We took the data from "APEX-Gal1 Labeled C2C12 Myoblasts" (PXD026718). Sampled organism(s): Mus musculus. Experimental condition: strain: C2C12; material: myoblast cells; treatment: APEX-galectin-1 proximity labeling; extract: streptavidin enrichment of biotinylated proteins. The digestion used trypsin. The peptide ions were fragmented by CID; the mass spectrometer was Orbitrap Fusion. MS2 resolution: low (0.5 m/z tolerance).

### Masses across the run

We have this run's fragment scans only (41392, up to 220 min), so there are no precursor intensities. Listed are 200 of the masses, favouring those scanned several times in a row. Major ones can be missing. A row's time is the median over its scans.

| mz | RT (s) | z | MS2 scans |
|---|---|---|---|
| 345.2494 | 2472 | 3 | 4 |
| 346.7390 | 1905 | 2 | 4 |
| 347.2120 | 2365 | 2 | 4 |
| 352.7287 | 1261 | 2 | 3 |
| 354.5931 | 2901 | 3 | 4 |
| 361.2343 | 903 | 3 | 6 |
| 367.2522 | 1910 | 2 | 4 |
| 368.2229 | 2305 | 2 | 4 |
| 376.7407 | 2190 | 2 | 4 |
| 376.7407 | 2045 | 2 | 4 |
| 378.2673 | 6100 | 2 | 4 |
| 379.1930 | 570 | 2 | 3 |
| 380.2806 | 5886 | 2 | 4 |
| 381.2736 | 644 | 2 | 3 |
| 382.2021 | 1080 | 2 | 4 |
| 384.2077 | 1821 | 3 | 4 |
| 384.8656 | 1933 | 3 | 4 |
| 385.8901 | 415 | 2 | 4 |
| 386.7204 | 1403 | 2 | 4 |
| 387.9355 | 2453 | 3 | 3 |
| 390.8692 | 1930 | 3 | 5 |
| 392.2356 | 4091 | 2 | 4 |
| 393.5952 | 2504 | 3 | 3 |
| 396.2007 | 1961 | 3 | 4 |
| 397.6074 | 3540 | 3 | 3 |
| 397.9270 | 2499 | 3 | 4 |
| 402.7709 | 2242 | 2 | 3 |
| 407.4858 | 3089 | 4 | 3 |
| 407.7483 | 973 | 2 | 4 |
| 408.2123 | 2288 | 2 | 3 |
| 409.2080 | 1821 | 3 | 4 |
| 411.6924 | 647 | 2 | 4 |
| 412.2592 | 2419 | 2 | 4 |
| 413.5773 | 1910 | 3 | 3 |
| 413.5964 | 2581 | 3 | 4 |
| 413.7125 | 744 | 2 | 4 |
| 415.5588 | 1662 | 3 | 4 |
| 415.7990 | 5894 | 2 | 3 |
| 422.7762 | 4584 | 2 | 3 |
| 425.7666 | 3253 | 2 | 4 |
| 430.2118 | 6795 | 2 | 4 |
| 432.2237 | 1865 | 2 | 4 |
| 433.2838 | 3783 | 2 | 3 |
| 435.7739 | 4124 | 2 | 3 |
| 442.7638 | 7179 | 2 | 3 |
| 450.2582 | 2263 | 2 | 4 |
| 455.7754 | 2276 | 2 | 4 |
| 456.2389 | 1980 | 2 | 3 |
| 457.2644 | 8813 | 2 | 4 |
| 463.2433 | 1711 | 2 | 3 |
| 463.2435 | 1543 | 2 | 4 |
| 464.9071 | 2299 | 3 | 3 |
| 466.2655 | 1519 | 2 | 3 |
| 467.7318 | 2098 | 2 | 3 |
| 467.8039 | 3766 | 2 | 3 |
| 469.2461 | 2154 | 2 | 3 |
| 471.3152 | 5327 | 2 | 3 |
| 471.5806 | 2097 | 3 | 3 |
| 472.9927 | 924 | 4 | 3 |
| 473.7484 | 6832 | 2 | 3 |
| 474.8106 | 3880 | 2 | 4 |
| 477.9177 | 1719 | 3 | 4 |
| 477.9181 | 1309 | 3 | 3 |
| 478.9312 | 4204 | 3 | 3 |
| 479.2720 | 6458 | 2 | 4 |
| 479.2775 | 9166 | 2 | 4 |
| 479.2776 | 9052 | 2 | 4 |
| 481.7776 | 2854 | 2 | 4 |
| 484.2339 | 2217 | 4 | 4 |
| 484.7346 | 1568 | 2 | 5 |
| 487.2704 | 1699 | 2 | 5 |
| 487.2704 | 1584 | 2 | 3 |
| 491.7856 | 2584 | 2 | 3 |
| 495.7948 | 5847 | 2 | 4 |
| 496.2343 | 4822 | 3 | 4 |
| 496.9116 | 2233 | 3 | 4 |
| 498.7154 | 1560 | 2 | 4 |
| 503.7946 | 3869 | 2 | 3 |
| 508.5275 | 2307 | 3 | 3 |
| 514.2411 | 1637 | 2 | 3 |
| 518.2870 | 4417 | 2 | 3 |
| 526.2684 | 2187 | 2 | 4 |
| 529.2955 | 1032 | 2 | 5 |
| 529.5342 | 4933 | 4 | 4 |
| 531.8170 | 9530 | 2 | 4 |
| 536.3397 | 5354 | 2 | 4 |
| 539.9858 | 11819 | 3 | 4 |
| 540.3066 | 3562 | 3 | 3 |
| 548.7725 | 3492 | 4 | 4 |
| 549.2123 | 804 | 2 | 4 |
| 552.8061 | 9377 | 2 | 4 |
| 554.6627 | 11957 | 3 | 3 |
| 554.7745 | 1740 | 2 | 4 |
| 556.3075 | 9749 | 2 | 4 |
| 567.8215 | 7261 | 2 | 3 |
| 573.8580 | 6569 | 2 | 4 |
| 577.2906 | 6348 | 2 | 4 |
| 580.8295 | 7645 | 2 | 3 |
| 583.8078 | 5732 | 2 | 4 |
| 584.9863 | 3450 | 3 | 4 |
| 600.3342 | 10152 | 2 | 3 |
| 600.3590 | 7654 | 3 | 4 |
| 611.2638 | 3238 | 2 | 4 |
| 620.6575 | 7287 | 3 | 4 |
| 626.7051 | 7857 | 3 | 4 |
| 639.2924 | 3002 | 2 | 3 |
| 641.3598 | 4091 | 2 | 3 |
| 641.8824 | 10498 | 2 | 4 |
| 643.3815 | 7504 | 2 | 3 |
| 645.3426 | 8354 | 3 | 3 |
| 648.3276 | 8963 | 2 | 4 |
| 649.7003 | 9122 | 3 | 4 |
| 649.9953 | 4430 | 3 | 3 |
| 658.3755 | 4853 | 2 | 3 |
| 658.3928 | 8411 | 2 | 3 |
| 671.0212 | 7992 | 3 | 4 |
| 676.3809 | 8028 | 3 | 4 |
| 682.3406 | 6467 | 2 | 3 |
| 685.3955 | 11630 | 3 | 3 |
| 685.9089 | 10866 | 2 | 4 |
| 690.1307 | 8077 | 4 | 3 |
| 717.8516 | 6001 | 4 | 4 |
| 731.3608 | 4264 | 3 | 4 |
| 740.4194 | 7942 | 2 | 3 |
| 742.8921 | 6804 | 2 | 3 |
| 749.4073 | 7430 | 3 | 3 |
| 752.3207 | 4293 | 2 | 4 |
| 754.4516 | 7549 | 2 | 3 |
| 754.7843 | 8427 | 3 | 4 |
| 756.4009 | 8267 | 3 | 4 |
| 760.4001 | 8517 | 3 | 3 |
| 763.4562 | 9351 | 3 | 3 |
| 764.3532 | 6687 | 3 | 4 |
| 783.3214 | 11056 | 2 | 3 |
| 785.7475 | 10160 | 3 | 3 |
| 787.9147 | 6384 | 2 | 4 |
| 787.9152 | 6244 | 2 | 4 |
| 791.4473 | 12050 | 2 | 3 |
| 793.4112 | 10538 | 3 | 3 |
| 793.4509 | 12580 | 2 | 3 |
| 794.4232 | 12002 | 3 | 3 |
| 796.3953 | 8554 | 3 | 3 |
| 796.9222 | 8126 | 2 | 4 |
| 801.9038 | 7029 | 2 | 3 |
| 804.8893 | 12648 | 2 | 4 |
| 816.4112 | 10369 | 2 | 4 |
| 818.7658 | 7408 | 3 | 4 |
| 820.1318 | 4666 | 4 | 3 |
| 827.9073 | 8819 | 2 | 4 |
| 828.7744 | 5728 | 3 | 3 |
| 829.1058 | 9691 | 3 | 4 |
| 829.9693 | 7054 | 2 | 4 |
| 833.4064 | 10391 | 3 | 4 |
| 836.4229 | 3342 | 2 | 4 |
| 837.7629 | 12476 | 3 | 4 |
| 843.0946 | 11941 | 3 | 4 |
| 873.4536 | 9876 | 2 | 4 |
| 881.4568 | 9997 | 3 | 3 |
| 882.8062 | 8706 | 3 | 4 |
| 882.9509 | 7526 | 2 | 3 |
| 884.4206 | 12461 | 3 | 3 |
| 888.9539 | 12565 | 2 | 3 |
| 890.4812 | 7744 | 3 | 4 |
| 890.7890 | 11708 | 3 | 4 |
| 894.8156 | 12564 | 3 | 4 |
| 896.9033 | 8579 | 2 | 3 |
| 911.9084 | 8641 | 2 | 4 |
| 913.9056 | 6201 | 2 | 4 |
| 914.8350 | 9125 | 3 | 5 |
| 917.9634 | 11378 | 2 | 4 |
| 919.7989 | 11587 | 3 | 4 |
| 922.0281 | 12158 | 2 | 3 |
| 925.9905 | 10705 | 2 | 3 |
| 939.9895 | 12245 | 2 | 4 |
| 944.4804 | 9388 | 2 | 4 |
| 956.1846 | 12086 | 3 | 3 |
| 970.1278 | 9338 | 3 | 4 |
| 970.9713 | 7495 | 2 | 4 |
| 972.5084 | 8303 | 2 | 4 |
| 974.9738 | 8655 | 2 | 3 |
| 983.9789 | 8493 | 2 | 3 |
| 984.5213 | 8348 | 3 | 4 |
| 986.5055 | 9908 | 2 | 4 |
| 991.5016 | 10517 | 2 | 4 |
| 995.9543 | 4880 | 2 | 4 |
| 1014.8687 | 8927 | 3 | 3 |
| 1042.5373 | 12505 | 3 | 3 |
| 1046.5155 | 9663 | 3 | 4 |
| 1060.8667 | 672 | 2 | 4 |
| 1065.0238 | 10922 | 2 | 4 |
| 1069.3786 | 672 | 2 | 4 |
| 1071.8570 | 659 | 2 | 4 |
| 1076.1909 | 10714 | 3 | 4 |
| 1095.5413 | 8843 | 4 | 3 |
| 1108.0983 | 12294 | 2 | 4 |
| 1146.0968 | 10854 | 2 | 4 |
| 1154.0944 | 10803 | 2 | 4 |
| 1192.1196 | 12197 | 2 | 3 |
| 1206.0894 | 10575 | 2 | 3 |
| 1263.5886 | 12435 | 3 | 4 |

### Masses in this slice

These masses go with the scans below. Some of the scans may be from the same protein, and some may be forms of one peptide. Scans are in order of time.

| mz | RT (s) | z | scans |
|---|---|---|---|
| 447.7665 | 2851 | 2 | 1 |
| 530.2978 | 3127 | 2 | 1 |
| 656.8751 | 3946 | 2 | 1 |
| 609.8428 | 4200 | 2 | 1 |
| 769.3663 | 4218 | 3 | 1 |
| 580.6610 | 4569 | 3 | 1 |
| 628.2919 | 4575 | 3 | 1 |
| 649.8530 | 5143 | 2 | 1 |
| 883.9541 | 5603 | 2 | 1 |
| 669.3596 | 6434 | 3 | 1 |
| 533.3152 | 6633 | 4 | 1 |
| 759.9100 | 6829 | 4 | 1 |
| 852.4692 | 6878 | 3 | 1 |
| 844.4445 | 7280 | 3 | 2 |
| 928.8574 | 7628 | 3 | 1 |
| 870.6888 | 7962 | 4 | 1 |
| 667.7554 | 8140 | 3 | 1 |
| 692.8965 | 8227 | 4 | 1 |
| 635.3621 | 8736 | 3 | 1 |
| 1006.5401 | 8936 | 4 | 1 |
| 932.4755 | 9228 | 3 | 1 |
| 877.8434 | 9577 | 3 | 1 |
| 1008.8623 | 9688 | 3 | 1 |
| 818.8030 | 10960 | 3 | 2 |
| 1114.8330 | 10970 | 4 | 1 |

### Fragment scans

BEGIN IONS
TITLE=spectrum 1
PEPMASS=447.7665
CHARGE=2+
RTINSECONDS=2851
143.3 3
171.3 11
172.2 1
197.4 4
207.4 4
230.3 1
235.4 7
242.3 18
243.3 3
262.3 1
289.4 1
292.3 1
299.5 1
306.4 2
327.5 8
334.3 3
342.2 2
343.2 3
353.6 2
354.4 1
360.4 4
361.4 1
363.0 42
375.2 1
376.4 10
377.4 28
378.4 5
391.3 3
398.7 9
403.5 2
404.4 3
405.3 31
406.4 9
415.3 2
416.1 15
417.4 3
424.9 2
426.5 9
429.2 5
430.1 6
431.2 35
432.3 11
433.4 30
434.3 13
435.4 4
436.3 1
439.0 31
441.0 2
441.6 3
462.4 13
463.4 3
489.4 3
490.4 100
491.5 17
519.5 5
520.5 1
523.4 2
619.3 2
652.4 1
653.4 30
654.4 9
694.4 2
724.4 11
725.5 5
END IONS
Suggested sequence: VAAYGGK[TMT6plex]
Chance of being right: 0.99
Protein: Basement membrane-specific heparan sulfate proteoglycan core protein (Hspg2, Q05793)
Assigned peaks:
  490.4 y3
  363.0 y5^2
  439.0 parent-18^2
  405.3 b4
  653.4 y4
  433.4 y2
  242.3 b3
  491.5 y3 iso1
  462.4 b5
  171.3 b2
  724.4 y5
  376.4 y1
  654.4 y4 iso1
  406.4 b4 iso1
  725.5 y5 iso1
  463.4 b5 iso1
  143.3 a2
  415.3 y2-18

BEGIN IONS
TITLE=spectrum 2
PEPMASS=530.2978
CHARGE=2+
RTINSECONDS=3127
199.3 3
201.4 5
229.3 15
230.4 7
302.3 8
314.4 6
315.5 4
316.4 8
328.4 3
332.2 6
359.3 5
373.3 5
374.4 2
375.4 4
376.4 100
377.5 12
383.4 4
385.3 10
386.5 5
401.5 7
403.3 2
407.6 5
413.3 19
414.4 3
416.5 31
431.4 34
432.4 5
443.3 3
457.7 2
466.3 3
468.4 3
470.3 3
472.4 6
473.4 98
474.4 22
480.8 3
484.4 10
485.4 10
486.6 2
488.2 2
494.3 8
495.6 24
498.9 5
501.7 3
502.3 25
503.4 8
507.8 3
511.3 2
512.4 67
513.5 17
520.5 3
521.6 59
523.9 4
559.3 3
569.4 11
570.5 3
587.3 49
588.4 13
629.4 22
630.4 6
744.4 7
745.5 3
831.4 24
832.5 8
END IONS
Suggested sequence: VESDVGPK[TMT6plex]
Chance of being right: 0.95
Protein: a variant or close relative of Basement membrane-specific heparan sulfate proteoglycan core protein (Hspg2, Q05793)
Assigned peaks:
  376.4 y1
  473.4 y2
  512.4 y3-18 or b5-18
  521.6 parent-18^2
  587.3 b6
  431.4 b4
  416.5 y6^2
  502.3 a5
  831.4 y6
  629.4 y4
  474.4 y2 iso1
  413.3 b4-18
  229.3 b2
  588.4 b6 iso1
  377.5 y1 iso1
  569.4 b6-18
  316.4 b3
  832.5 y6 iso1
  744.4 y5
  630.4 y4 iso1
  432.4 b4 iso1
  359.3 y1-17
  414.4 b4-18 iso1
  745.5 y5 iso1
  570.5 b6-18 iso1

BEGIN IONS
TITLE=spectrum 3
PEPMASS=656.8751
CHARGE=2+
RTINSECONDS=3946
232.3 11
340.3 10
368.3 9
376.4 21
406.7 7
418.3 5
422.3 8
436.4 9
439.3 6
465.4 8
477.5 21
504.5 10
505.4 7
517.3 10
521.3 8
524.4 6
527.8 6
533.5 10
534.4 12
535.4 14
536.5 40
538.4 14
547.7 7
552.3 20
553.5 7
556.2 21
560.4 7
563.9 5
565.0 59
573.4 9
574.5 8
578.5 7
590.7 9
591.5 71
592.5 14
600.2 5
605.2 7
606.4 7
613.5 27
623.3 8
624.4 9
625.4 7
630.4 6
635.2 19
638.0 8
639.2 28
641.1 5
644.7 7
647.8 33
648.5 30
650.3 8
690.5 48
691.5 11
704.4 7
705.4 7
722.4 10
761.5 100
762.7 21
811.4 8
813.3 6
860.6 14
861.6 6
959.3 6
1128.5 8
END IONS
Suggested sequence: SPGPNVAVNTK[TMT6plex]
Chance of being right: 0.99
Protein: Basement membrane-specific heparan sulfate proteoglycan core protein (Hspg2, Q05793)
Assigned peaks:
  761.5 y5
  591.5 y3
  565.0 y9^2
  690.5 y4
  536.5 y8^2
  647.8 parent-18^2
  613.5 y10^2
  376.4 y1
  477.5 y2
  762.7 y5 iso1
  552.3 b6
  860.6 y6
  535.4 b6-17
  592.5 y3 iso1
  534.4 b6-18
  691.5 y4 iso1
  722.4 b8
  436.4 b5-17
  573.4 y3-18
  623.3 b7
  1128.5 y9
  704.4 b8-18
  861.6 y6 iso1
  524.4 a6

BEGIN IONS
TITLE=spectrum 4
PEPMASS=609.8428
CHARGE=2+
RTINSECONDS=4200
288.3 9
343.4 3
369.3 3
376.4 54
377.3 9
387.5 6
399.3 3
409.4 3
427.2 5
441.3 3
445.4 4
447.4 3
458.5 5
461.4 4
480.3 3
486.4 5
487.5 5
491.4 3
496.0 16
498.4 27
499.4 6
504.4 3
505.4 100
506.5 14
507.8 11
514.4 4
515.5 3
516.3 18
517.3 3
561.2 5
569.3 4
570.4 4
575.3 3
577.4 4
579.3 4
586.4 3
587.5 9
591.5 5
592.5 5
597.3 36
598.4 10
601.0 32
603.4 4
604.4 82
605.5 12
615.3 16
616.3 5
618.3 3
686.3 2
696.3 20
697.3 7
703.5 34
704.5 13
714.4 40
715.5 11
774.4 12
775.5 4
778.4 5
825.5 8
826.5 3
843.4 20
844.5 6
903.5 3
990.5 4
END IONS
Suggested sequence: EVSEAVVEK[TMT6plex]
Chance of being right: 0.99
Protein: Basement membrane-specific heparan sulfate proteoglycan core protein (Hspg2, Q05793)
Assigned peaks:
  505.4 y2
  604.4 y3
  376.4 y1
  714.4 b7
  597.3 b6-18
  703.5 y4
  601.0 parent-18^2
  843.4 b8
  696.3 b7-18
  516.3 b5
  615.3 b6
  496.0 y7^2
  506.5 y2 iso1
  704.5 y4 iso1
  605.5 y3 iso1
  774.4 y5
  715.5 b7 iso1
  598.4 b6-18 iso1
  377.3 y1 iso1
  288.3 a3
  825.5 b8-18
  697.3 b7-18 iso1
  844.5 b8 iso1
  427.2 b4-18
  616.3 b6 iso1
  775.5 y5 iso1
  445.4 b4
  517.3 b5 iso1
  826.5 b8-18 iso1
  903.5 y6
  586.4 y3-18

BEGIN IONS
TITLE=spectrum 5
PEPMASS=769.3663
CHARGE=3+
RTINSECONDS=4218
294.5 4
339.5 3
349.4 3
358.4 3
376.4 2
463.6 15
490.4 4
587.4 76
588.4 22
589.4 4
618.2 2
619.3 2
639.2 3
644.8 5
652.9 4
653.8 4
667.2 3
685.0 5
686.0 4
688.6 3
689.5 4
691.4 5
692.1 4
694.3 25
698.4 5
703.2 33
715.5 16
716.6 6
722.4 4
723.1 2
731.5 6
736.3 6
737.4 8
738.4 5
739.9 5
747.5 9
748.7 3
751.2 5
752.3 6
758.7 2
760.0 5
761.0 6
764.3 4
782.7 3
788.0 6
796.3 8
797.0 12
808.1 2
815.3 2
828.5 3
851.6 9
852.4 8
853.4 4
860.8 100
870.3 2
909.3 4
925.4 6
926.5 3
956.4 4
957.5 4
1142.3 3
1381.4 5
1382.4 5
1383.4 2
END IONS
Suggested sequence: RC[Carbamidomethyl]ESC[Carbamidomethyl]APGYEGNPIQPGGK[TMT6plex]
Chance of being right: 0.90
Protein: Basement membrane-specific heparan sulfate proteoglycan core protein (Hspg2, Q05793)
Assigned peaks:
  860.8 b15^2
  587.4 y4
  588.4 y4 iso1
  715.5 y5
  463.6 y7^2
  851.6 b15-18^2
  796.3 b14^2
  925.4 y7
  716.6 y5 iso1
  739.9 b13^2
  698.4 y5-17
  691.4 b12^2
  764.3 b6
  490.4 y3
  926.5 y7 iso1
  828.5 y6
  376.4 y1

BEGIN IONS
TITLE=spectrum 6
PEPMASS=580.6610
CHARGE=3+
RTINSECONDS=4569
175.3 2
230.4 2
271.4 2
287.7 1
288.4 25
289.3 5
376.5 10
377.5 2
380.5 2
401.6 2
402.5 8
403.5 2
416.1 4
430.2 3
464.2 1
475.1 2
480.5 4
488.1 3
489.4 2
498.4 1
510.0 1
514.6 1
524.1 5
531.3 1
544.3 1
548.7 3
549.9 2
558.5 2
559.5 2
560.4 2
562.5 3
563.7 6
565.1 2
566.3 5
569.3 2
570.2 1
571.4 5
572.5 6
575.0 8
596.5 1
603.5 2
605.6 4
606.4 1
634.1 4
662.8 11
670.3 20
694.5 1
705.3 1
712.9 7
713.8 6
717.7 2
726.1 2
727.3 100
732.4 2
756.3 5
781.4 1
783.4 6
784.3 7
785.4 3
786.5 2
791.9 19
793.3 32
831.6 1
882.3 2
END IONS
Suggested sequence: [TMT6plex]-GDK[TMT6plex]VTSYGGELR
Chance of being right: 0.99
Protein: Basement membrane-specific heparan sulfate proteoglycan core protein (Hspg2, Q05793)
Assigned peaks:
  727.3 y11^2 or b10^2
  288.4 y2
  670.3 y10^2
  662.8 b9^2
  575.0 parent-18^3
  402.5 b2
  783.4 b11^2
  524.1 b6^2
  634.1 b8^2
  480.5 b5^2
  605.6 b7^2
  403.5 b2 iso1

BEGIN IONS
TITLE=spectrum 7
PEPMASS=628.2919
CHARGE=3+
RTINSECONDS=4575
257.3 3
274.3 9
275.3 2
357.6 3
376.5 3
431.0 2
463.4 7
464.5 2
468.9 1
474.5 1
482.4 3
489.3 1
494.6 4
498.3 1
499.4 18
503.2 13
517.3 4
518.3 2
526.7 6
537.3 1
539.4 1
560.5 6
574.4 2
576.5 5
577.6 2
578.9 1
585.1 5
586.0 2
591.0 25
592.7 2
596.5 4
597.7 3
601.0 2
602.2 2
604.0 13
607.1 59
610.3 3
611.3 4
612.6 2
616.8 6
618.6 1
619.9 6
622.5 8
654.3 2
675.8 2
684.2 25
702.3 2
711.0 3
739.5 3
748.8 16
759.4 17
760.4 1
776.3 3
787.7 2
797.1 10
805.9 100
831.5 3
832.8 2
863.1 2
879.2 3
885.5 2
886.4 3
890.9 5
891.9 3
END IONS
Suggested sequence: LC[Carbamidomethyl]NEC[Carbamidomethyl]SDGSFHLSK[TMT6plex]
Chance of being right: 0.99
Protein: Basement membrane-specific heparan sulfate proteoglycan core protein (Hspg2, Q05793)
Assigned peaks:
  805.9 y12^2
  684.2 y10^2
  591.0 y13^3
  499.4 y11^3 or b4-18
  748.8 y11^2
  503.2 y7^2 or b9-18^2
  604.0 y9^2
  274.3 b2
  463.4 y2
  560.5 y8^2
  576.5 y3
  517.3 b4
  711.0 b12^2
  376.5 y1
  885.5 y13^2
  654.3 b11^2
  464.5 y2 iso1
  577.6 y3 iso1
  518.3 b4 iso1

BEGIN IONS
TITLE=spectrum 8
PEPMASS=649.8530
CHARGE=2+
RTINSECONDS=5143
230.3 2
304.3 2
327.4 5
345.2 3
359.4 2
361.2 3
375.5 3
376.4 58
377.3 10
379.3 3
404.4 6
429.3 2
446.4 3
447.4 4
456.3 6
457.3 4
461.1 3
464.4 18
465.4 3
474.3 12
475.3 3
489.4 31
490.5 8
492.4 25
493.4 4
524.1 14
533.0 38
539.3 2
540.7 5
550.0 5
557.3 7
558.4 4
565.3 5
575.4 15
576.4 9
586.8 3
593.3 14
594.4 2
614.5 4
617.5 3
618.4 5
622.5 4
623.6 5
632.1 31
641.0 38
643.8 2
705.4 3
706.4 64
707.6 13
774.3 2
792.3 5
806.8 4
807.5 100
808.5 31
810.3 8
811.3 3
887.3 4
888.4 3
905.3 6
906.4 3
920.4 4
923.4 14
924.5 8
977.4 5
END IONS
Suggested sequence: FSSGITGC[Carbamidomethyl]IK[TMT6plex]
Chance of being right: 0.99
Protein: Basement membrane-specific heparan sulfate proteoglycan core protein (Hspg2, Q05793)
Assigned peaks:
  807.5 y5
  706.4 y4
  376.4 y1
  533.0 y8^2
  641.0 parent-18^2
  808.5 y5 iso1
  489.4 y2
  492.4 b5
  464.4 a5
  575.4 b6-18
  923.4 b9
  593.3 b6
  524.1 y8-18^2
  707.6 y4 iso1
  474.3 b5-18
  377.3 y1 iso1
  490.5 y2 iso1
  924.5 b9 iso1
  810.3 b8
  792.3 b8-18
  565.3 a6
  493.4 b5 iso1
  475.3 b5-18 iso1
  361.2 b4-18
  811.3 b8 iso1
  359.4 y1-17
  594.4 b6 iso1

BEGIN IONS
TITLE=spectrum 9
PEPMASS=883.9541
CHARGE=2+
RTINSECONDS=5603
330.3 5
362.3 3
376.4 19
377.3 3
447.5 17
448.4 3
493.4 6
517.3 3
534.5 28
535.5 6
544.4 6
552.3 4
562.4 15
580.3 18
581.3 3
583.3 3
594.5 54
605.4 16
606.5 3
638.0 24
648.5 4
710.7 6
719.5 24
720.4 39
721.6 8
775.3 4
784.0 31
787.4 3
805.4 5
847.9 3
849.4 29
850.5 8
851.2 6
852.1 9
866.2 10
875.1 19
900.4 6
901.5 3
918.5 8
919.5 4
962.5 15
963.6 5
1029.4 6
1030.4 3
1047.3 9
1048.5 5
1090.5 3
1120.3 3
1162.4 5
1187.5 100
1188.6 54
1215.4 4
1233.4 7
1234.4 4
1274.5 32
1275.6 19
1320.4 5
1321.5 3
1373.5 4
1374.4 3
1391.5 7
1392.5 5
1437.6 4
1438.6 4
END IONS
Suggested sequence: SIEYSPQLEDASAK[TMT6plex]
Chance of being right: 0.99
Protein: Basement membrane-specific heparan sulfate proteoglycan core protein (Hspg2, Q05793)
Assigned peaks:
  1187.5 y9
  594.5 y9^2
  1188.6 y9 iso1
  720.4 y5
  1274.5 y10
  784.0 y12^2
  849.4 y6
  534.5 y3
  719.5 y11^2
  638.0 y10^2
  1275.6 y10 iso1
  376.4 y1
  875.1 parent-18^2
  580.3 b5
  447.5 y2
  605.4 y4
  962.5 y7
  562.4 b5-18
  1047.3 b9
  918.5 b8
  721.6 y5 iso1
  850.5 y6 iso1
  1233.4 b11
  1391.5 b13
  900.4 b8-18
  493.4 b4
  535.5 y3 iso1
  1029.4 b9-18
  1392.5 b13 iso1
  963.6 y7 iso1
  1048.5 b9 iso1
  1320.4 b12
  330.3 b3
  1162.4 b10
  805.4 b7
  1234.4 b11 iso1
  1373.5 b13-18
  919.5 b8 iso1
  552.3 a5
  581.3 b5 iso1
  1321.5 b12 iso1
  448.4 y2 iso1
  1090.5 y8
  377.3 y1 iso1
  787.4 b7-18
  606.5 y4 iso1
  517.3 y3-17
  1374.4 b13-18 iso1

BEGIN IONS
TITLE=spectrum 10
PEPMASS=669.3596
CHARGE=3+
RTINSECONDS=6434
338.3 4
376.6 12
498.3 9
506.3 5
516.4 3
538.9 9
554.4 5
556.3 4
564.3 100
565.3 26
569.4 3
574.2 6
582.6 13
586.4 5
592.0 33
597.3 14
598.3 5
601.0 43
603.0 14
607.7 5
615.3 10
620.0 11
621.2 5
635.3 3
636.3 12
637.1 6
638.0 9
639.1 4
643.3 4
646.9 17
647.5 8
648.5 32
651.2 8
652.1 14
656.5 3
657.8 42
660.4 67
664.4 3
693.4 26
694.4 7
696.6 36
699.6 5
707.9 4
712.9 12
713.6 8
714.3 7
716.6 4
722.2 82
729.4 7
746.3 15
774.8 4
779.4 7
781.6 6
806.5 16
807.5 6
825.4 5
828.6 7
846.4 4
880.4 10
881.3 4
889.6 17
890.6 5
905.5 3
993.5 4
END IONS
Relative to scan 4, this peptide measures about 787.39 Da heavier. Recurring here: that scan's b5, b6 and b7. Shifted by that mass, divided by the ion's charge: scan 4's y7^2 to 889.6 (y13^2 here).
Suggested sequence: EVSEAVVEK[TMT6plex]LEPEYR
Chance of being right: 0.99
Protein: Basement membrane-specific heparan sulfate proteoglycan core protein (Hspg2, Q05793)
Assigned peaks:
  564.3 y4
  722.2 b11^2
  601.0 b9^2
  657.8 b10^2
  696.6 y9^2
  592.0 b9-18^2
  648.5 b10-18^2
  693.4 y5
  565.3 y4 iso1
  646.9 y8^2
  889.6 y13^2
  806.5 y6
  746.3 y10^2
  597.3 b6-18
  582.6 y7^2
  712.9 b11-18^2
  615.3 b6
  498.3 b5-18
  638.0 y8-18^2
  694.4 y5 iso1
  714.3 b7
  781.6 y11^2
  807.5 y6 iso1
  598.3 b6-18 iso1
  338.3 y2
  516.4 b5

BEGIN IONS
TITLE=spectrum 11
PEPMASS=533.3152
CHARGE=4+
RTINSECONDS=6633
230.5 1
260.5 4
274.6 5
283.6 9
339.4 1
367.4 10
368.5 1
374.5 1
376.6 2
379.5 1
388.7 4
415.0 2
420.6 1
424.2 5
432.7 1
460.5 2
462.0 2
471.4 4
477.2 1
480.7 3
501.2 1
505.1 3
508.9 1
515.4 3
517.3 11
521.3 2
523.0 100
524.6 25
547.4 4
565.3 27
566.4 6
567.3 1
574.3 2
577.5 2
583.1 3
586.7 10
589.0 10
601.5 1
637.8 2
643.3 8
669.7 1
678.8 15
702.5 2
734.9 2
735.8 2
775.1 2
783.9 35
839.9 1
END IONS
Suggested sequence: [TMT6plex]-HPTPLALGQFHTVTLLR
Chance of being right: 0.99
Protein: Basement membrane-specific heparan sulfate proteoglycan core protein (Hspg2, Q05793)
Assigned peaks:
  523.0 y14^3
  783.9 y14^2
  565.3 b3
  678.8 y12^2
  367.4 b1
  586.7 y10^2
  589.0 y16^3
  283.6 b3^2
  643.3 y11^2
  566.4 b3 iso1
  547.4 b3-18
  702.5 y6
  734.9 y13^2
  368.5 b1 iso1

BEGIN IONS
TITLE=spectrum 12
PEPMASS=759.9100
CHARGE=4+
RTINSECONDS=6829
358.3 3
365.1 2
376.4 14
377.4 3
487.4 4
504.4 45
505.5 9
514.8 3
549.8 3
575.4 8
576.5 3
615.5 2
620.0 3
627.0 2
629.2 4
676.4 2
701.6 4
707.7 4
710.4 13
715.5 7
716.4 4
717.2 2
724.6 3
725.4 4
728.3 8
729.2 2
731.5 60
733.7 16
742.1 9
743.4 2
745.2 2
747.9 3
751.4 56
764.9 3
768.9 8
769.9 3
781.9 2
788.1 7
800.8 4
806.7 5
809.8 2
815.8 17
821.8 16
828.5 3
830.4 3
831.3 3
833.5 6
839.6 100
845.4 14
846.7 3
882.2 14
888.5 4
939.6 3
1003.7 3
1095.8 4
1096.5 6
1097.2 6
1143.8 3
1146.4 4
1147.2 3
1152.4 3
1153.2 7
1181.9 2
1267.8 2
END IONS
Suggested sequence: IASVK[TMT6plex]PSDAGTYVC[Carbamidomethyl]QAQNALGTAQK[TMT6plex]
Chance of being right: 0.99
Protein: Basement membrane-specific heparan sulfate proteoglycan core protein (Hspg2, Q05793)
Assigned peaks:
  839.6 b14^2
  504.4 y2
  733.7 y5
  376.4 y1
  882.2 y14-18^2
  710.4 b12^2
  505.5 y2 iso1
  575.4 y3
  715.5 y5-18
  487.4 y2-17
  716.4 y5-18 iso1
  576.5 y3 iso1
  939.6 b16^2
  1003.7 b17^2
  377.4 y1 iso1

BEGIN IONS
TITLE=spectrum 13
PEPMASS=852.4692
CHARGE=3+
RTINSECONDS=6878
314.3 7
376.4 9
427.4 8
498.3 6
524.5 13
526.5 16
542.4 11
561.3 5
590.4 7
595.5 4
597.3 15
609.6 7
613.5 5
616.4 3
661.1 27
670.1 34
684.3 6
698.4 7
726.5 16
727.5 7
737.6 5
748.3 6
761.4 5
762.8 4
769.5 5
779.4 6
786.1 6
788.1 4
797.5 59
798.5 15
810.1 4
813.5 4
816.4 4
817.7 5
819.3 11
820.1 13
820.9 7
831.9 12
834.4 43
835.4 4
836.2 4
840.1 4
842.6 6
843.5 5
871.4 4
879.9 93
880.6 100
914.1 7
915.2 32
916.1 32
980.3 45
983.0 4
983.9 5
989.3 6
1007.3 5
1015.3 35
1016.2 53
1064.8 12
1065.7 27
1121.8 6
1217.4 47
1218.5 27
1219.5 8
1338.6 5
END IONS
Suggested sequence: AELLVAEAPSK[TMT6plex]PIM[Oxidation]VTVEEQR
Chance of being right: 0.99
Protein: Basement membrane-specific heparan sulfate proteoglycan core protein (Hspg2, Q05793)
Assigned peaks:
  879.9 y13^2
  797.5 b8
  1217.4 y10
  980.3 y15^2
  1015.3 y16^2
  670.1 b11^2
  915.2 y14^2
  661.1 b11-18^2
  1218.5 y10 iso1
  726.5 b7
  526.5 b5
  798.5 b8 iso1
  597.3 b6
  831.9 y12^2
  427.4 b4
  314.3 b3
  727.5 b7 iso1
  609.6 y10^2
  1121.8 y18^2
  761.4 y6
  561.3 y4
  788.1 y11^2

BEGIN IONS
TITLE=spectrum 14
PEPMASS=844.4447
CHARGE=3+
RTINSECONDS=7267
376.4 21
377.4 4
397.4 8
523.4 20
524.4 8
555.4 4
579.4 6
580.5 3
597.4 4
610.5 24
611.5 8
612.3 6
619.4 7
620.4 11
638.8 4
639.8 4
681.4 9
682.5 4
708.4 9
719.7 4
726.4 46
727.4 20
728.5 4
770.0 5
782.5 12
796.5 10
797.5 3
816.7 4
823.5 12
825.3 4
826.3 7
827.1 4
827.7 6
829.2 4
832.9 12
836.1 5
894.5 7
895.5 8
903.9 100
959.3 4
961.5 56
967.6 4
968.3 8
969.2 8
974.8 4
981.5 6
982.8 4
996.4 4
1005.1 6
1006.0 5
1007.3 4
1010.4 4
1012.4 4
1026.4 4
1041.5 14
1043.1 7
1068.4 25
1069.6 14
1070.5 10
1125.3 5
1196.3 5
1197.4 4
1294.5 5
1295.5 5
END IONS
Suggested sequence: SPVISIEPPSSTVQQGQDASFK[TMT6plex]
Chance of being right: 0.99
Protein: Basement membrane-specific heparan sulfate proteoglycan core protein (Hspg2, Q05793)
Assigned peaks:
  903.9 y15^2
  961.5 b19^2
  726.4 b7
  1068.4 y18^2
  610.5 y3
  376.4 y1
  727.4 b7 iso1
  523.4 y2
  823.5 b8
  796.5 y5
  708.4 b7-18
  681.4 y4
  611.5 y3 iso1
  397.4 b4
  968.3 y16^2
  524.4 y2 iso1
  619.4 y9^2
  1005.1 b20^2
  579.4 b6-18
  377.4 y1 iso1
  597.4 b6
  555.4 y8^2
  682.5 y4 iso1
  797.5 y5 iso1

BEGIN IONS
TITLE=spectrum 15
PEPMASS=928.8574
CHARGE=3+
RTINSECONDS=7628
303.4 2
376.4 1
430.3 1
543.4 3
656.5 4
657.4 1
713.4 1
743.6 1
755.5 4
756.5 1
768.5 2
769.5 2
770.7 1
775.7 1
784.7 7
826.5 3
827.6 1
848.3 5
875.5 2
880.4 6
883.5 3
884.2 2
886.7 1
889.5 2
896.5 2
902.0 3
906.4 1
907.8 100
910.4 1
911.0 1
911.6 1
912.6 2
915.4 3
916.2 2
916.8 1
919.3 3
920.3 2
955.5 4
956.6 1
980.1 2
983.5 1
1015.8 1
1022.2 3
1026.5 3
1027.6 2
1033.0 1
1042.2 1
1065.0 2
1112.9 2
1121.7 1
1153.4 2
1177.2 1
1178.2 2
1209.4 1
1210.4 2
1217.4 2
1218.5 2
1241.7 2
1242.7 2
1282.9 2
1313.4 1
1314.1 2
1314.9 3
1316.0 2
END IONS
Against scan 13, this peptide measures about 229.16 Da heavier. Shared peaks include that scan's y14^2. Shifted by that mass: that scan's b3 to 543.4, b4 to 656.5, b5 to 755.5, b6 to 826.5, b7 to 955.5.
Suggested sequence: [TMT6plex]-AELLVAEAPSK[TMT6plex]PIM[Oxidation]VTVEEQR
Chance of being right: 0.99
Protein: Basement membrane-specific heparan sulfate proteoglycan core protein (Hspg2, Q05793)
Assigned peaks:
  784.7 b11^2
  955.5 b7
  656.5 b4
  755.5 b5
  915.4 y14^2
  1026.5 b8
  543.4 b3
  826.5 b6
  1242.7 y20^2
  1241.7 b19^2
  1027.6 b8 iso1
  889.5 b13^2
  756.5 b5 iso1
  956.6 b7 iso1
  657.4 b4 iso1
  827.6 b6 iso1

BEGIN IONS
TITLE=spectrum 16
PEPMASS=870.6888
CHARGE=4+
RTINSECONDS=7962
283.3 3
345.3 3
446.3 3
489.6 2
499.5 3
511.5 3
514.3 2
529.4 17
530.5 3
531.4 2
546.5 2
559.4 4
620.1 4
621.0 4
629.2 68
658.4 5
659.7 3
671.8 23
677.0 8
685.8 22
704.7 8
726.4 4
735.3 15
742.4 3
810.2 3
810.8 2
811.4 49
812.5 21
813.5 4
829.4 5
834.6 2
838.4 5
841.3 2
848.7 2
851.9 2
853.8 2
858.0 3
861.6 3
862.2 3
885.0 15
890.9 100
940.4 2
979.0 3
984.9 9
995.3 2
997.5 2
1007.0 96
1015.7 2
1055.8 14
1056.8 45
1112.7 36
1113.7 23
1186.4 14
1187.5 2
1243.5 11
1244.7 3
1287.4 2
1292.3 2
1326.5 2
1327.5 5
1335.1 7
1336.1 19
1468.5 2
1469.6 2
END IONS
Suggested sequence: [TMT6plex]-DPSPGQPSNFIVPFQEQAWQRPDGQPATR
Chance of being right: 0.90
Protein: Basement membrane-specific heparan sulfate proteoglycan core protein (Hspg2, Q05793)
Assigned peaks:
  1007.0 y17^2
  629.2 y6
  811.4 b6
  1112.7 y19^2
  671.8 y17^3
  685.8 b11^2
  812.5 b6 iso1
  529.4 b3
  735.3 b12^2
  1186.4 y20^2
  1055.8 y18^2
  1243.5 y21^2
  984.9 y26^3
  726.4 y7-18
  345.3 b1
  530.5 b3 iso1
  841.3 y8
  997.5 y9

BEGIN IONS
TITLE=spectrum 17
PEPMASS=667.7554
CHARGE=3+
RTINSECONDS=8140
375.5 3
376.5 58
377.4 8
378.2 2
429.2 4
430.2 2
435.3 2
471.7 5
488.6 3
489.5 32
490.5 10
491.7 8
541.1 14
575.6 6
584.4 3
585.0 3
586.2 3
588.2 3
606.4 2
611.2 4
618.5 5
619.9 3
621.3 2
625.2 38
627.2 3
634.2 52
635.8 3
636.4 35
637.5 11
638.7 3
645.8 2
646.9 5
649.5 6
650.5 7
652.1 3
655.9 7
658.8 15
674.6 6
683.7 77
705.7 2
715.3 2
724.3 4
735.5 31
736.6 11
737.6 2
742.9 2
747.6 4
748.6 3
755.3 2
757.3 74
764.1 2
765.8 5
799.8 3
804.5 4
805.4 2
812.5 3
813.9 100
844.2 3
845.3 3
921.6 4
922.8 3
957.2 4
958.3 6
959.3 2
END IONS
Suggested sequence: K[TMT6plex]IPGDQIVSVVFIK[TMT6plex]
Chance of being right: 0.90
Protein: Basement membrane-specific heparan sulfate proteoglycan core protein (Hspg2, Q05793)
Assigned peaks:
  813.9 b13^2
  683.7 b11^2
  757.3 b12^2
  376.5 y1
  634.2 b10^2
  636.4 y3
  489.5 y2
  735.5 y4
  541.1 b8^2
  637.5 y3 iso1
  736.6 y4 iso1
  490.5 y2 iso1
  377.4 y1 iso1
  921.6 y6

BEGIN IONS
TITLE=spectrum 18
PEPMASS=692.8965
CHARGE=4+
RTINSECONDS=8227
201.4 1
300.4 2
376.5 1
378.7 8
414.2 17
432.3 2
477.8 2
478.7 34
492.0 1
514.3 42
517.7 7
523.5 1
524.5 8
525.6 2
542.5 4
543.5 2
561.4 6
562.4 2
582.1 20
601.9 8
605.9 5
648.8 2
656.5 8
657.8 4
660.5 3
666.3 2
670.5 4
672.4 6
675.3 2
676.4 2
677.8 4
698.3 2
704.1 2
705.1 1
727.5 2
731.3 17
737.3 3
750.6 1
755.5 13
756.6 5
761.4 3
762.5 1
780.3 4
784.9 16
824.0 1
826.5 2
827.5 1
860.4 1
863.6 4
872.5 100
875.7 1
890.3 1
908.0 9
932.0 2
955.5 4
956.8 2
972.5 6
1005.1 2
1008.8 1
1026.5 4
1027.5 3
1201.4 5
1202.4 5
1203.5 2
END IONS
Relative to scan 15, this peptide measures about 15.99 Da lighter. Recurring here: that scan's b4, b5, b6, b8 and b11^2.
Suggested sequence: [TMT6plex]-AELLVAEAPSK[TMT6plex]PIMVTVEEQR
Chance of being right: 0.99
Protein: Basement membrane-specific heparan sulfate proteoglycan core protein (Hspg2, Q05793)
Assigned peaks:
  872.5 y13^2
  514.3 b8^2 or y11-18^3
  478.7 b7^2
  582.1 y13^3
  414.2 y3-18 or b6^2
  784.9 b11^2
  755.5 b5
  656.5 b4
  561.4 y4
  605.9 b10^2
  756.6 b5 iso1
  1026.5 b8
  1027.5 b8 iso1
  761.4 y6
  660.5 y5
  826.5 b6
  432.3 y3
  562.4 y4 iso1
  827.5 b6 iso1
  762.5 y6 iso1

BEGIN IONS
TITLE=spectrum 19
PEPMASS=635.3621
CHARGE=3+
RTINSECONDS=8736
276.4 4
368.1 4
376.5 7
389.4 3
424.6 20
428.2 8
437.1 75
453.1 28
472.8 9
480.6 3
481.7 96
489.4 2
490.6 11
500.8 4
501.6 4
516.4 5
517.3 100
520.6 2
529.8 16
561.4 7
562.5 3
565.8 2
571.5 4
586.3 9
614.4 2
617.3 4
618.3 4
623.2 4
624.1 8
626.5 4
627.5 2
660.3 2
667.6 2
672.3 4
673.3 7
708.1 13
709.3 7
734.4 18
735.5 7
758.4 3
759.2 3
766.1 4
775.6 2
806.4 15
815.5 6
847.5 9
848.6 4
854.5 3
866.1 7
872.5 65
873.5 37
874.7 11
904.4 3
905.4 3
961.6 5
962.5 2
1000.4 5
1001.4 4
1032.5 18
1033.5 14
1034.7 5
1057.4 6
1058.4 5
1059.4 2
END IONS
Suggested sequence: [TMT6plex]-DIIYIGGAPDVATLTR
Chance of being right: 0.99
Protein: Basement membrane-specific heparan sulfate proteoglycan core protein (Hspg2, Q05793)
Assigned peaks:
  437.1 y8^2
  872.5 y8
  873.5 y8 iso1
  734.4 b4
  1032.5 b8
  806.4 b14-18^2 or b14-17^2
  1033.5 b8 iso1
  708.1 b12^2
  847.5 b5
  561.4 y5
  735.5 b4 iso1
  961.6 b7
  571.5 b3
  848.6 b5 iso1
  500.8 y10^2
  854.5 y8-18
  389.4 y3
  562.5 y5 iso1
  660.3 y6
  962.5 b7 iso1
  775.6 y7

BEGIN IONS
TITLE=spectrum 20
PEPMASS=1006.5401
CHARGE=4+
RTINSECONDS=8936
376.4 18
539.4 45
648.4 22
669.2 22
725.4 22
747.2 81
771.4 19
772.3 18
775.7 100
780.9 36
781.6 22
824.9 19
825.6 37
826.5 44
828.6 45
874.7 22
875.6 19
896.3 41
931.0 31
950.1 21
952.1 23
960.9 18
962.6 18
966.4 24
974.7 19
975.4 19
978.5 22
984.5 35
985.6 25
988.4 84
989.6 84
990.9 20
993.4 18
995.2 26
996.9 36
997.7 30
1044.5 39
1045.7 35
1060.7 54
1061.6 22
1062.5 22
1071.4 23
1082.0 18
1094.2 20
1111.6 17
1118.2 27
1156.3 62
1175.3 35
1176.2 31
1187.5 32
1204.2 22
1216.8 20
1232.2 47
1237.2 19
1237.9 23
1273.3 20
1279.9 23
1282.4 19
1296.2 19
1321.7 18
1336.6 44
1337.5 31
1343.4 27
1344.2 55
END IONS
Suggested sequence: [TMT6plex]-IETSSPTVTEGQTLDLNC[Carbamidomethyl]VVVGRPQATITWYK[TMT6plex] at M+1
Chance of being right: 0.85
Not ruled out: anything else - 0.15
Protein: a variant or close relative of Basement membrane-specific heparan sulfate proteoglycan core protein (Hspg2, Q05793)
Assigned peaks:
  775.7 y11^2
  747.2 b5 or y10^2
  1344.2 b23^2
  539.4 y2
  1336.6 y9
  826.5 y4
  1044.5 b8
  1175.3 y18^2
  1187.5 b20^2
  1337.5 y9 iso1
  725.4 y3
  874.7 y13^2
  1273.3 y20-18^2
  1282.4 y20^2
  1237.2 b21^2
  376.4 y1
  1111.6 y7

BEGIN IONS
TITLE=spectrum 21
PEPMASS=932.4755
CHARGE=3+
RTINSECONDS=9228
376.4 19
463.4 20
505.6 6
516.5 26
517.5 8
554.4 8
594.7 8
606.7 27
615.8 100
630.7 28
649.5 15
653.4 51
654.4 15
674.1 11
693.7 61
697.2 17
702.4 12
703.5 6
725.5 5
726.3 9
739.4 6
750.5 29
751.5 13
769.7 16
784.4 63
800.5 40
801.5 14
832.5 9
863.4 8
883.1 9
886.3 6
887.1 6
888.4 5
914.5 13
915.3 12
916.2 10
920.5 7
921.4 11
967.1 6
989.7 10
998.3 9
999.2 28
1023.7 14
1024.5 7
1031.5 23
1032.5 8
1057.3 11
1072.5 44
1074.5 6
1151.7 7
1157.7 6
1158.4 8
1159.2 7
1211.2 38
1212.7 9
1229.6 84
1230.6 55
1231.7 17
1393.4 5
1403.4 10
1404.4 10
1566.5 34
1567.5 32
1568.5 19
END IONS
Suggested sequence: VPAGSAAVFPC[Carbamidomethyl]MASGYPTPAITWSK[TMT6plex]
Chance of being right: 0.99
Protein: Basement membrane-specific heparan sulfate proteoglycan core protein (Hspg2, Q05793)
Assigned peaks:
  615.8 y9^2
  1229.6 y9
  693.7 b15-18^2
  1230.6 y9 iso1
  653.4 b8
  1072.5 y17^2
  800.5 b9
  750.5 y4
  630.7 b13^2
  516.5 y7^2
  1031.5 y7
  463.4 y2
  376.4 y1
  697.2 y10^2
  654.4 b8 iso1
  649.5 y3
  1023.7 b21^2
  801.5 b9 iso1
  751.5 y4 iso1
  702.4 b15^2
  1057.3 b11
  674.1 b14^2
  989.7 y16-18^2
  832.5 b17^2
  1212.7 y9-17
  883.1 b18^2
  998.3 y16^2
  554.4 b7
  863.4 y5
  594.7 b12^2
  1032.5 y7 iso1
  1074.5 b22^2
  967.1 b20^2
  725.5 y11^2

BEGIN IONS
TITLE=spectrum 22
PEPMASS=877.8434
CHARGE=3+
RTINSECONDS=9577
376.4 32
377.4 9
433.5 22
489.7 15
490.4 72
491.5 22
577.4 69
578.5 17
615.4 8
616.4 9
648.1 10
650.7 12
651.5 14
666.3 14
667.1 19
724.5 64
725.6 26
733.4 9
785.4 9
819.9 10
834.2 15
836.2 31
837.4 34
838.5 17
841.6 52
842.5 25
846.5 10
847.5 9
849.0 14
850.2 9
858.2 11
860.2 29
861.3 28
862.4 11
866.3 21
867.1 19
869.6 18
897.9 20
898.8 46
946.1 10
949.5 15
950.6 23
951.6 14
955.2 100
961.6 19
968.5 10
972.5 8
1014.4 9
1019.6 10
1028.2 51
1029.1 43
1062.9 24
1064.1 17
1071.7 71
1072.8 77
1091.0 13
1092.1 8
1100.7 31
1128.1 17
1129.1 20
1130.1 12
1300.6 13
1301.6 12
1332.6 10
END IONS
Suggested sequence: LDVEFK[TMT6plex]PLEPNGILLFSGGK[TMT6plex]
Chance of being right: 0.99
Protein: Basement membrane-specific heparan sulfate proteoglycan core protein (Hspg2, Q05793)
Assigned peaks:
  490.4 y3
  1071.7 b17^2
  577.4 y4
  724.5 y5
  841.6 b13^2
  1028.2 b16^2
  837.4 y6
  376.4 y1
  836.2 y14^2
  725.6 y5 iso1
  1062.9 b17-18^2
  950.6 y7
  433.5 y2
  491.5 y3 iso1
  1129.1 b19^2
  961.6 b6
  838.5 y6 iso1
  578.5 y4 iso1
  951.6 y7 iso1
  785.4 b12^2
  377.4 y1 iso1

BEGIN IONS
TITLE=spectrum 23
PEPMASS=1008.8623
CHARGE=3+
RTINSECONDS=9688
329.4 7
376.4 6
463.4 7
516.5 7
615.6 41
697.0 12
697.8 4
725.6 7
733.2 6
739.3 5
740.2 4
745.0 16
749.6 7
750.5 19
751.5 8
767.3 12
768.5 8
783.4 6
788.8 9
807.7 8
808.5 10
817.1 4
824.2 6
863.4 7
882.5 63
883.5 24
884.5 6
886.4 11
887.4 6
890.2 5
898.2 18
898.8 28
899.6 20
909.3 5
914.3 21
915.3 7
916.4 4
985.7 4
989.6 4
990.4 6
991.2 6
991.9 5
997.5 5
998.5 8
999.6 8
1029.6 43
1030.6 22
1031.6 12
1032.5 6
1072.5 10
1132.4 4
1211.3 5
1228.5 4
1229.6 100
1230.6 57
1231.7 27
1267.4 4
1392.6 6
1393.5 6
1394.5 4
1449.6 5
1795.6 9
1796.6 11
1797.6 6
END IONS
Compared with scan 21, this peptide measures about 229.16 Da heavier. Recurring here: that scan's y5, y7, y7^2, y9, y9^2, y10^2, y11^2 and y16^2. Moved by the same mass, divided by the ion's charge: that scan's b7 to 783.4, b8 to 882.5, b9 to 1029.6, b13^2 to 745.0, b14^2 to 788.8.
Suggested sequence: [TMT6plex]-VPAGSAAVFPC[Carbamidomethyl]MASGYPTPAITWSK[TMT6plex]
Chance of being right: 0.99
Protein: Basement membrane-specific heparan sulfate proteoglycan core protein (Hspg2, Q05793)
Assigned peaks:
  1229.6 y9
  882.5 b8
  1230.6 y9 iso1
  1029.6 b9
  615.6 y9^2
  898.8 b16^2
  883.5 b8 iso1
  1030.6 b9 iso1
  750.5 y4
  745.0 b13^2
  1031.6 y7
  697.0 y10^2
  1072.5 y17^2 or b20-18^2
  788.8 b14^2
  751.5 y4 iso1
  998.5 y16^2
  516.5 y7^2
  463.4 y2
  863.4 y5
  725.6 y11^2
  783.4 b7
  376.4 y1
  1032.5 y7 iso1
  997.5 b18^2
  817.1 b15^2

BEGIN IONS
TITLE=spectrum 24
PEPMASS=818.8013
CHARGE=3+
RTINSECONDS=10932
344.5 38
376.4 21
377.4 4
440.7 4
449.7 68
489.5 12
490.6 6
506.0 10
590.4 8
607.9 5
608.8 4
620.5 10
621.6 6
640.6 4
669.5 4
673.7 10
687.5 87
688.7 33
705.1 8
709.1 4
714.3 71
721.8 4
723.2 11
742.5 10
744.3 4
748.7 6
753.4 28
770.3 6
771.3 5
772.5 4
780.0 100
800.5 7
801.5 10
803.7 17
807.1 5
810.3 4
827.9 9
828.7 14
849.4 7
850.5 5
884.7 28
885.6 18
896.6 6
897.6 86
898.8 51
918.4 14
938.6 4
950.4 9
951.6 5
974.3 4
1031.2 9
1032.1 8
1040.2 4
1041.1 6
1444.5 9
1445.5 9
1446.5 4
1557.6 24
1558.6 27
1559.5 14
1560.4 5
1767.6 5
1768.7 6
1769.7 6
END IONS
Suggested sequence: VIPYFTQTPYSFLPLPTIK[TMT6plex]
Chance of being right: 0.99
Protein: Basement membrane-specific heparan sulfate proteoglycan core protein (Hspg2, Q05793)
Assigned peaks:
  687.5 y4
  897.6 y6
  714.3 b12-18^2
  449.7 y6^2
  344.5 y4^2
  688.7 y4 iso1
  884.7 b15^2
  753.4 y11^2
  376.4 y1
  803.7 y12^2
  918.4 y14^2
  489.5 y2
  723.2 b12^2
  506.0 y7^2
  620.5 b5
  827.9 b14^2
  1031.2 b18-18^2
  950.4 b8
  590.4 y3
  849.4 b7
  800.5 y5
  951.6 b8 iso1
  850.5 b7 iso1
  640.6 b11-18^2
  377.4 y1 iso1
  1040.2 b18^2
  669.5 y4-18

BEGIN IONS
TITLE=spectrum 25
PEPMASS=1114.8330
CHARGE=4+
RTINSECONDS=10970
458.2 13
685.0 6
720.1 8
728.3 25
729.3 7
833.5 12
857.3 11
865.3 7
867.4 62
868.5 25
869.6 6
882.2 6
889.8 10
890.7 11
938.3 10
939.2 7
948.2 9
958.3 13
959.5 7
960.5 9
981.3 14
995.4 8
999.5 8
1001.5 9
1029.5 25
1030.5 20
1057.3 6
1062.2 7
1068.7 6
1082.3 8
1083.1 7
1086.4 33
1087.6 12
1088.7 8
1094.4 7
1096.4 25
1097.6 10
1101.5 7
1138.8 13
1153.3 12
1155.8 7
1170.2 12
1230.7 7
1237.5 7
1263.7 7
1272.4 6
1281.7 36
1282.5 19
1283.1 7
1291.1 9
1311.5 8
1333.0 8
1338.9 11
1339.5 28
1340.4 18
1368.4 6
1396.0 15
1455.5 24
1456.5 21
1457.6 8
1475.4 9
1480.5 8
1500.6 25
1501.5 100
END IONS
Suggested sequence: [TMT6plex]-YTLSYTAGPQGSPLLDPDIQITGNNIMLVASQPALQGPER at M+1
Chance of being right: 0.90
Protein: Basement membrane-specific heparan sulfate proteoglycan core protein (Hspg2, Q05793)
Assigned peaks:
  867.4 y8
  1281.7 y24^2
  1086.4 b8
  1339.5 y25^2
  1500.6 y28^2
  868.5 y8 iso1
  1029.5 b7
  1455.5 b12
  1456.5 b12 iso1
  1030.5 b7 iso1
  1396.0 y26^2
  958.3 b6
  458.2 y4
  1087.6 b8 iso1
  1153.3 y11
  833.5 b14^2
  857.3 b5
  1001.5 a7
  995.4 y9
  1311.5 b10
  1480.5 b26^2
  1082.3 y10
  959.5 b6 iso1
  1230.7 b21^2
  1368.4 b11

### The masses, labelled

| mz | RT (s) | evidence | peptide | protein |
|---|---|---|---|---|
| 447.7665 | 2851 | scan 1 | VAAYGGK[TMT6plex] | Hspg2 |
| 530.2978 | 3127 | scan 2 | VESDVGPK[TMT6plex] | a variant or close relative of Hspg2 |
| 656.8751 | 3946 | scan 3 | SPGPNVAVNTK[TMT6plex] | Hspg2 |
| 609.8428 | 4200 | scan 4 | EVSEAVVEK[TMT6plex] | Hspg2 |
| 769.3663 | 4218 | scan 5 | RC[Carbamidomethyl]ESC[Carbamidomethyl]APGYEGNPIQPGGK[TMT6plex] | Hspg2 |
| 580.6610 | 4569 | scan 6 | [TMT6plex]-GDK[TMT6plex]VTSYGGELR | Hspg2 |
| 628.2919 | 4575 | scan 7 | LC[Carbamidomethyl]NEC[Carbamidomethyl]SDGSFHLSK[TMT6plex] | Hspg2 |
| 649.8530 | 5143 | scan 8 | FSSGITGC[Carbamidomethyl]IK[TMT6plex] | Hspg2 |
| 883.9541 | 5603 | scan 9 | SIEYSPQLEDASAK[TMT6plex] | Hspg2 |
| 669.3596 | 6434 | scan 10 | EVSEAVVEK[TMT6plex]LEPEYR | Hspg2 |
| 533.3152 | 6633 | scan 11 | [TMT6plex]-HPTPLALGQFHTVTLLR | Hspg2 |
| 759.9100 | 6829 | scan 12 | IASVK[TMT6plex]PSDAGTYVC[Carbamidomethyl]QAQNALGTAQK[TMT6plex] | Hspg2 |
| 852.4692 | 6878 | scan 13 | AELLVAEAPSK[TMT6plex]PIM[Oxidation]VTVEEQR | Hspg2 |
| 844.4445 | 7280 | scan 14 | SPVISIEPPSSTVQQGQDASFK[TMT6plex] | Hspg2 |
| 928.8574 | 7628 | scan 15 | [TMT6plex]-AELLVAEAPSK[TMT6plex]PIM[Oxidation]VTVEEQR | Hspg2 |
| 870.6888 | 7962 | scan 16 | [TMT6plex]-DPSPGQPSNFIVPFQEQAWQRPDGQPATR | Hspg2 |
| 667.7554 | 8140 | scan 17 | K[TMT6plex]IPGDQIVSVVFIK[TMT6plex] | Hspg2 |
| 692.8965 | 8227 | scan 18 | [TMT6plex]-AELLVAEAPSK[TMT6plex]PIMVTVEEQR | Hspg2 |
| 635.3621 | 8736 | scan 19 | [TMT6plex]-DIIYIGGAPDVATLTR | Hspg2 |
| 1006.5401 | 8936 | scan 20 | [TMT6plex]-IETSSPTVTEGQTLDLNC[Carbamidomethyl]VVVGRPQATITWYK[TMT6plex] at M+1 | a variant or close relative of Hspg2 |
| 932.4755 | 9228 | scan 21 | VPAGSAAVFPC[Carbamidomethyl]MASGYPTPAITWSK[TMT6plex] | Hspg2 |
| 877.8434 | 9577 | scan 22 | LDVEFK[TMT6plex]PLEPNGILLFSGGK[TMT6plex] | Hspg2 |
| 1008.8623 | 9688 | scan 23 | [TMT6plex]-VPAGSAAVFPC[Carbamidomethyl]MASGYPTPAITWSK[TMT6plex] | Hspg2 |
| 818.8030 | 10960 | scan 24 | VIPYFTQTPYSFLPLPTIK[TMT6plex] | Hspg2 |
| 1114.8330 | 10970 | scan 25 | [TMT6plex]-YTLSYTAGPQGSPLLDPDIQITGNNIMLVASQPALQGPER at M+1 | Hspg2 |

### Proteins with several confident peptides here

- Scans 1, 2, 3, 4, 5, 6, 7, 8, 9, 10, 11, 12, 13, 14, 15, 16, 17, 18, 19, 20, 21, 22, 23, 24 and 25: 22 peptides of Basement membrane-specific heparan sulfate proteoglycan core protein (Hspg2, Q05793) or of its close relatives.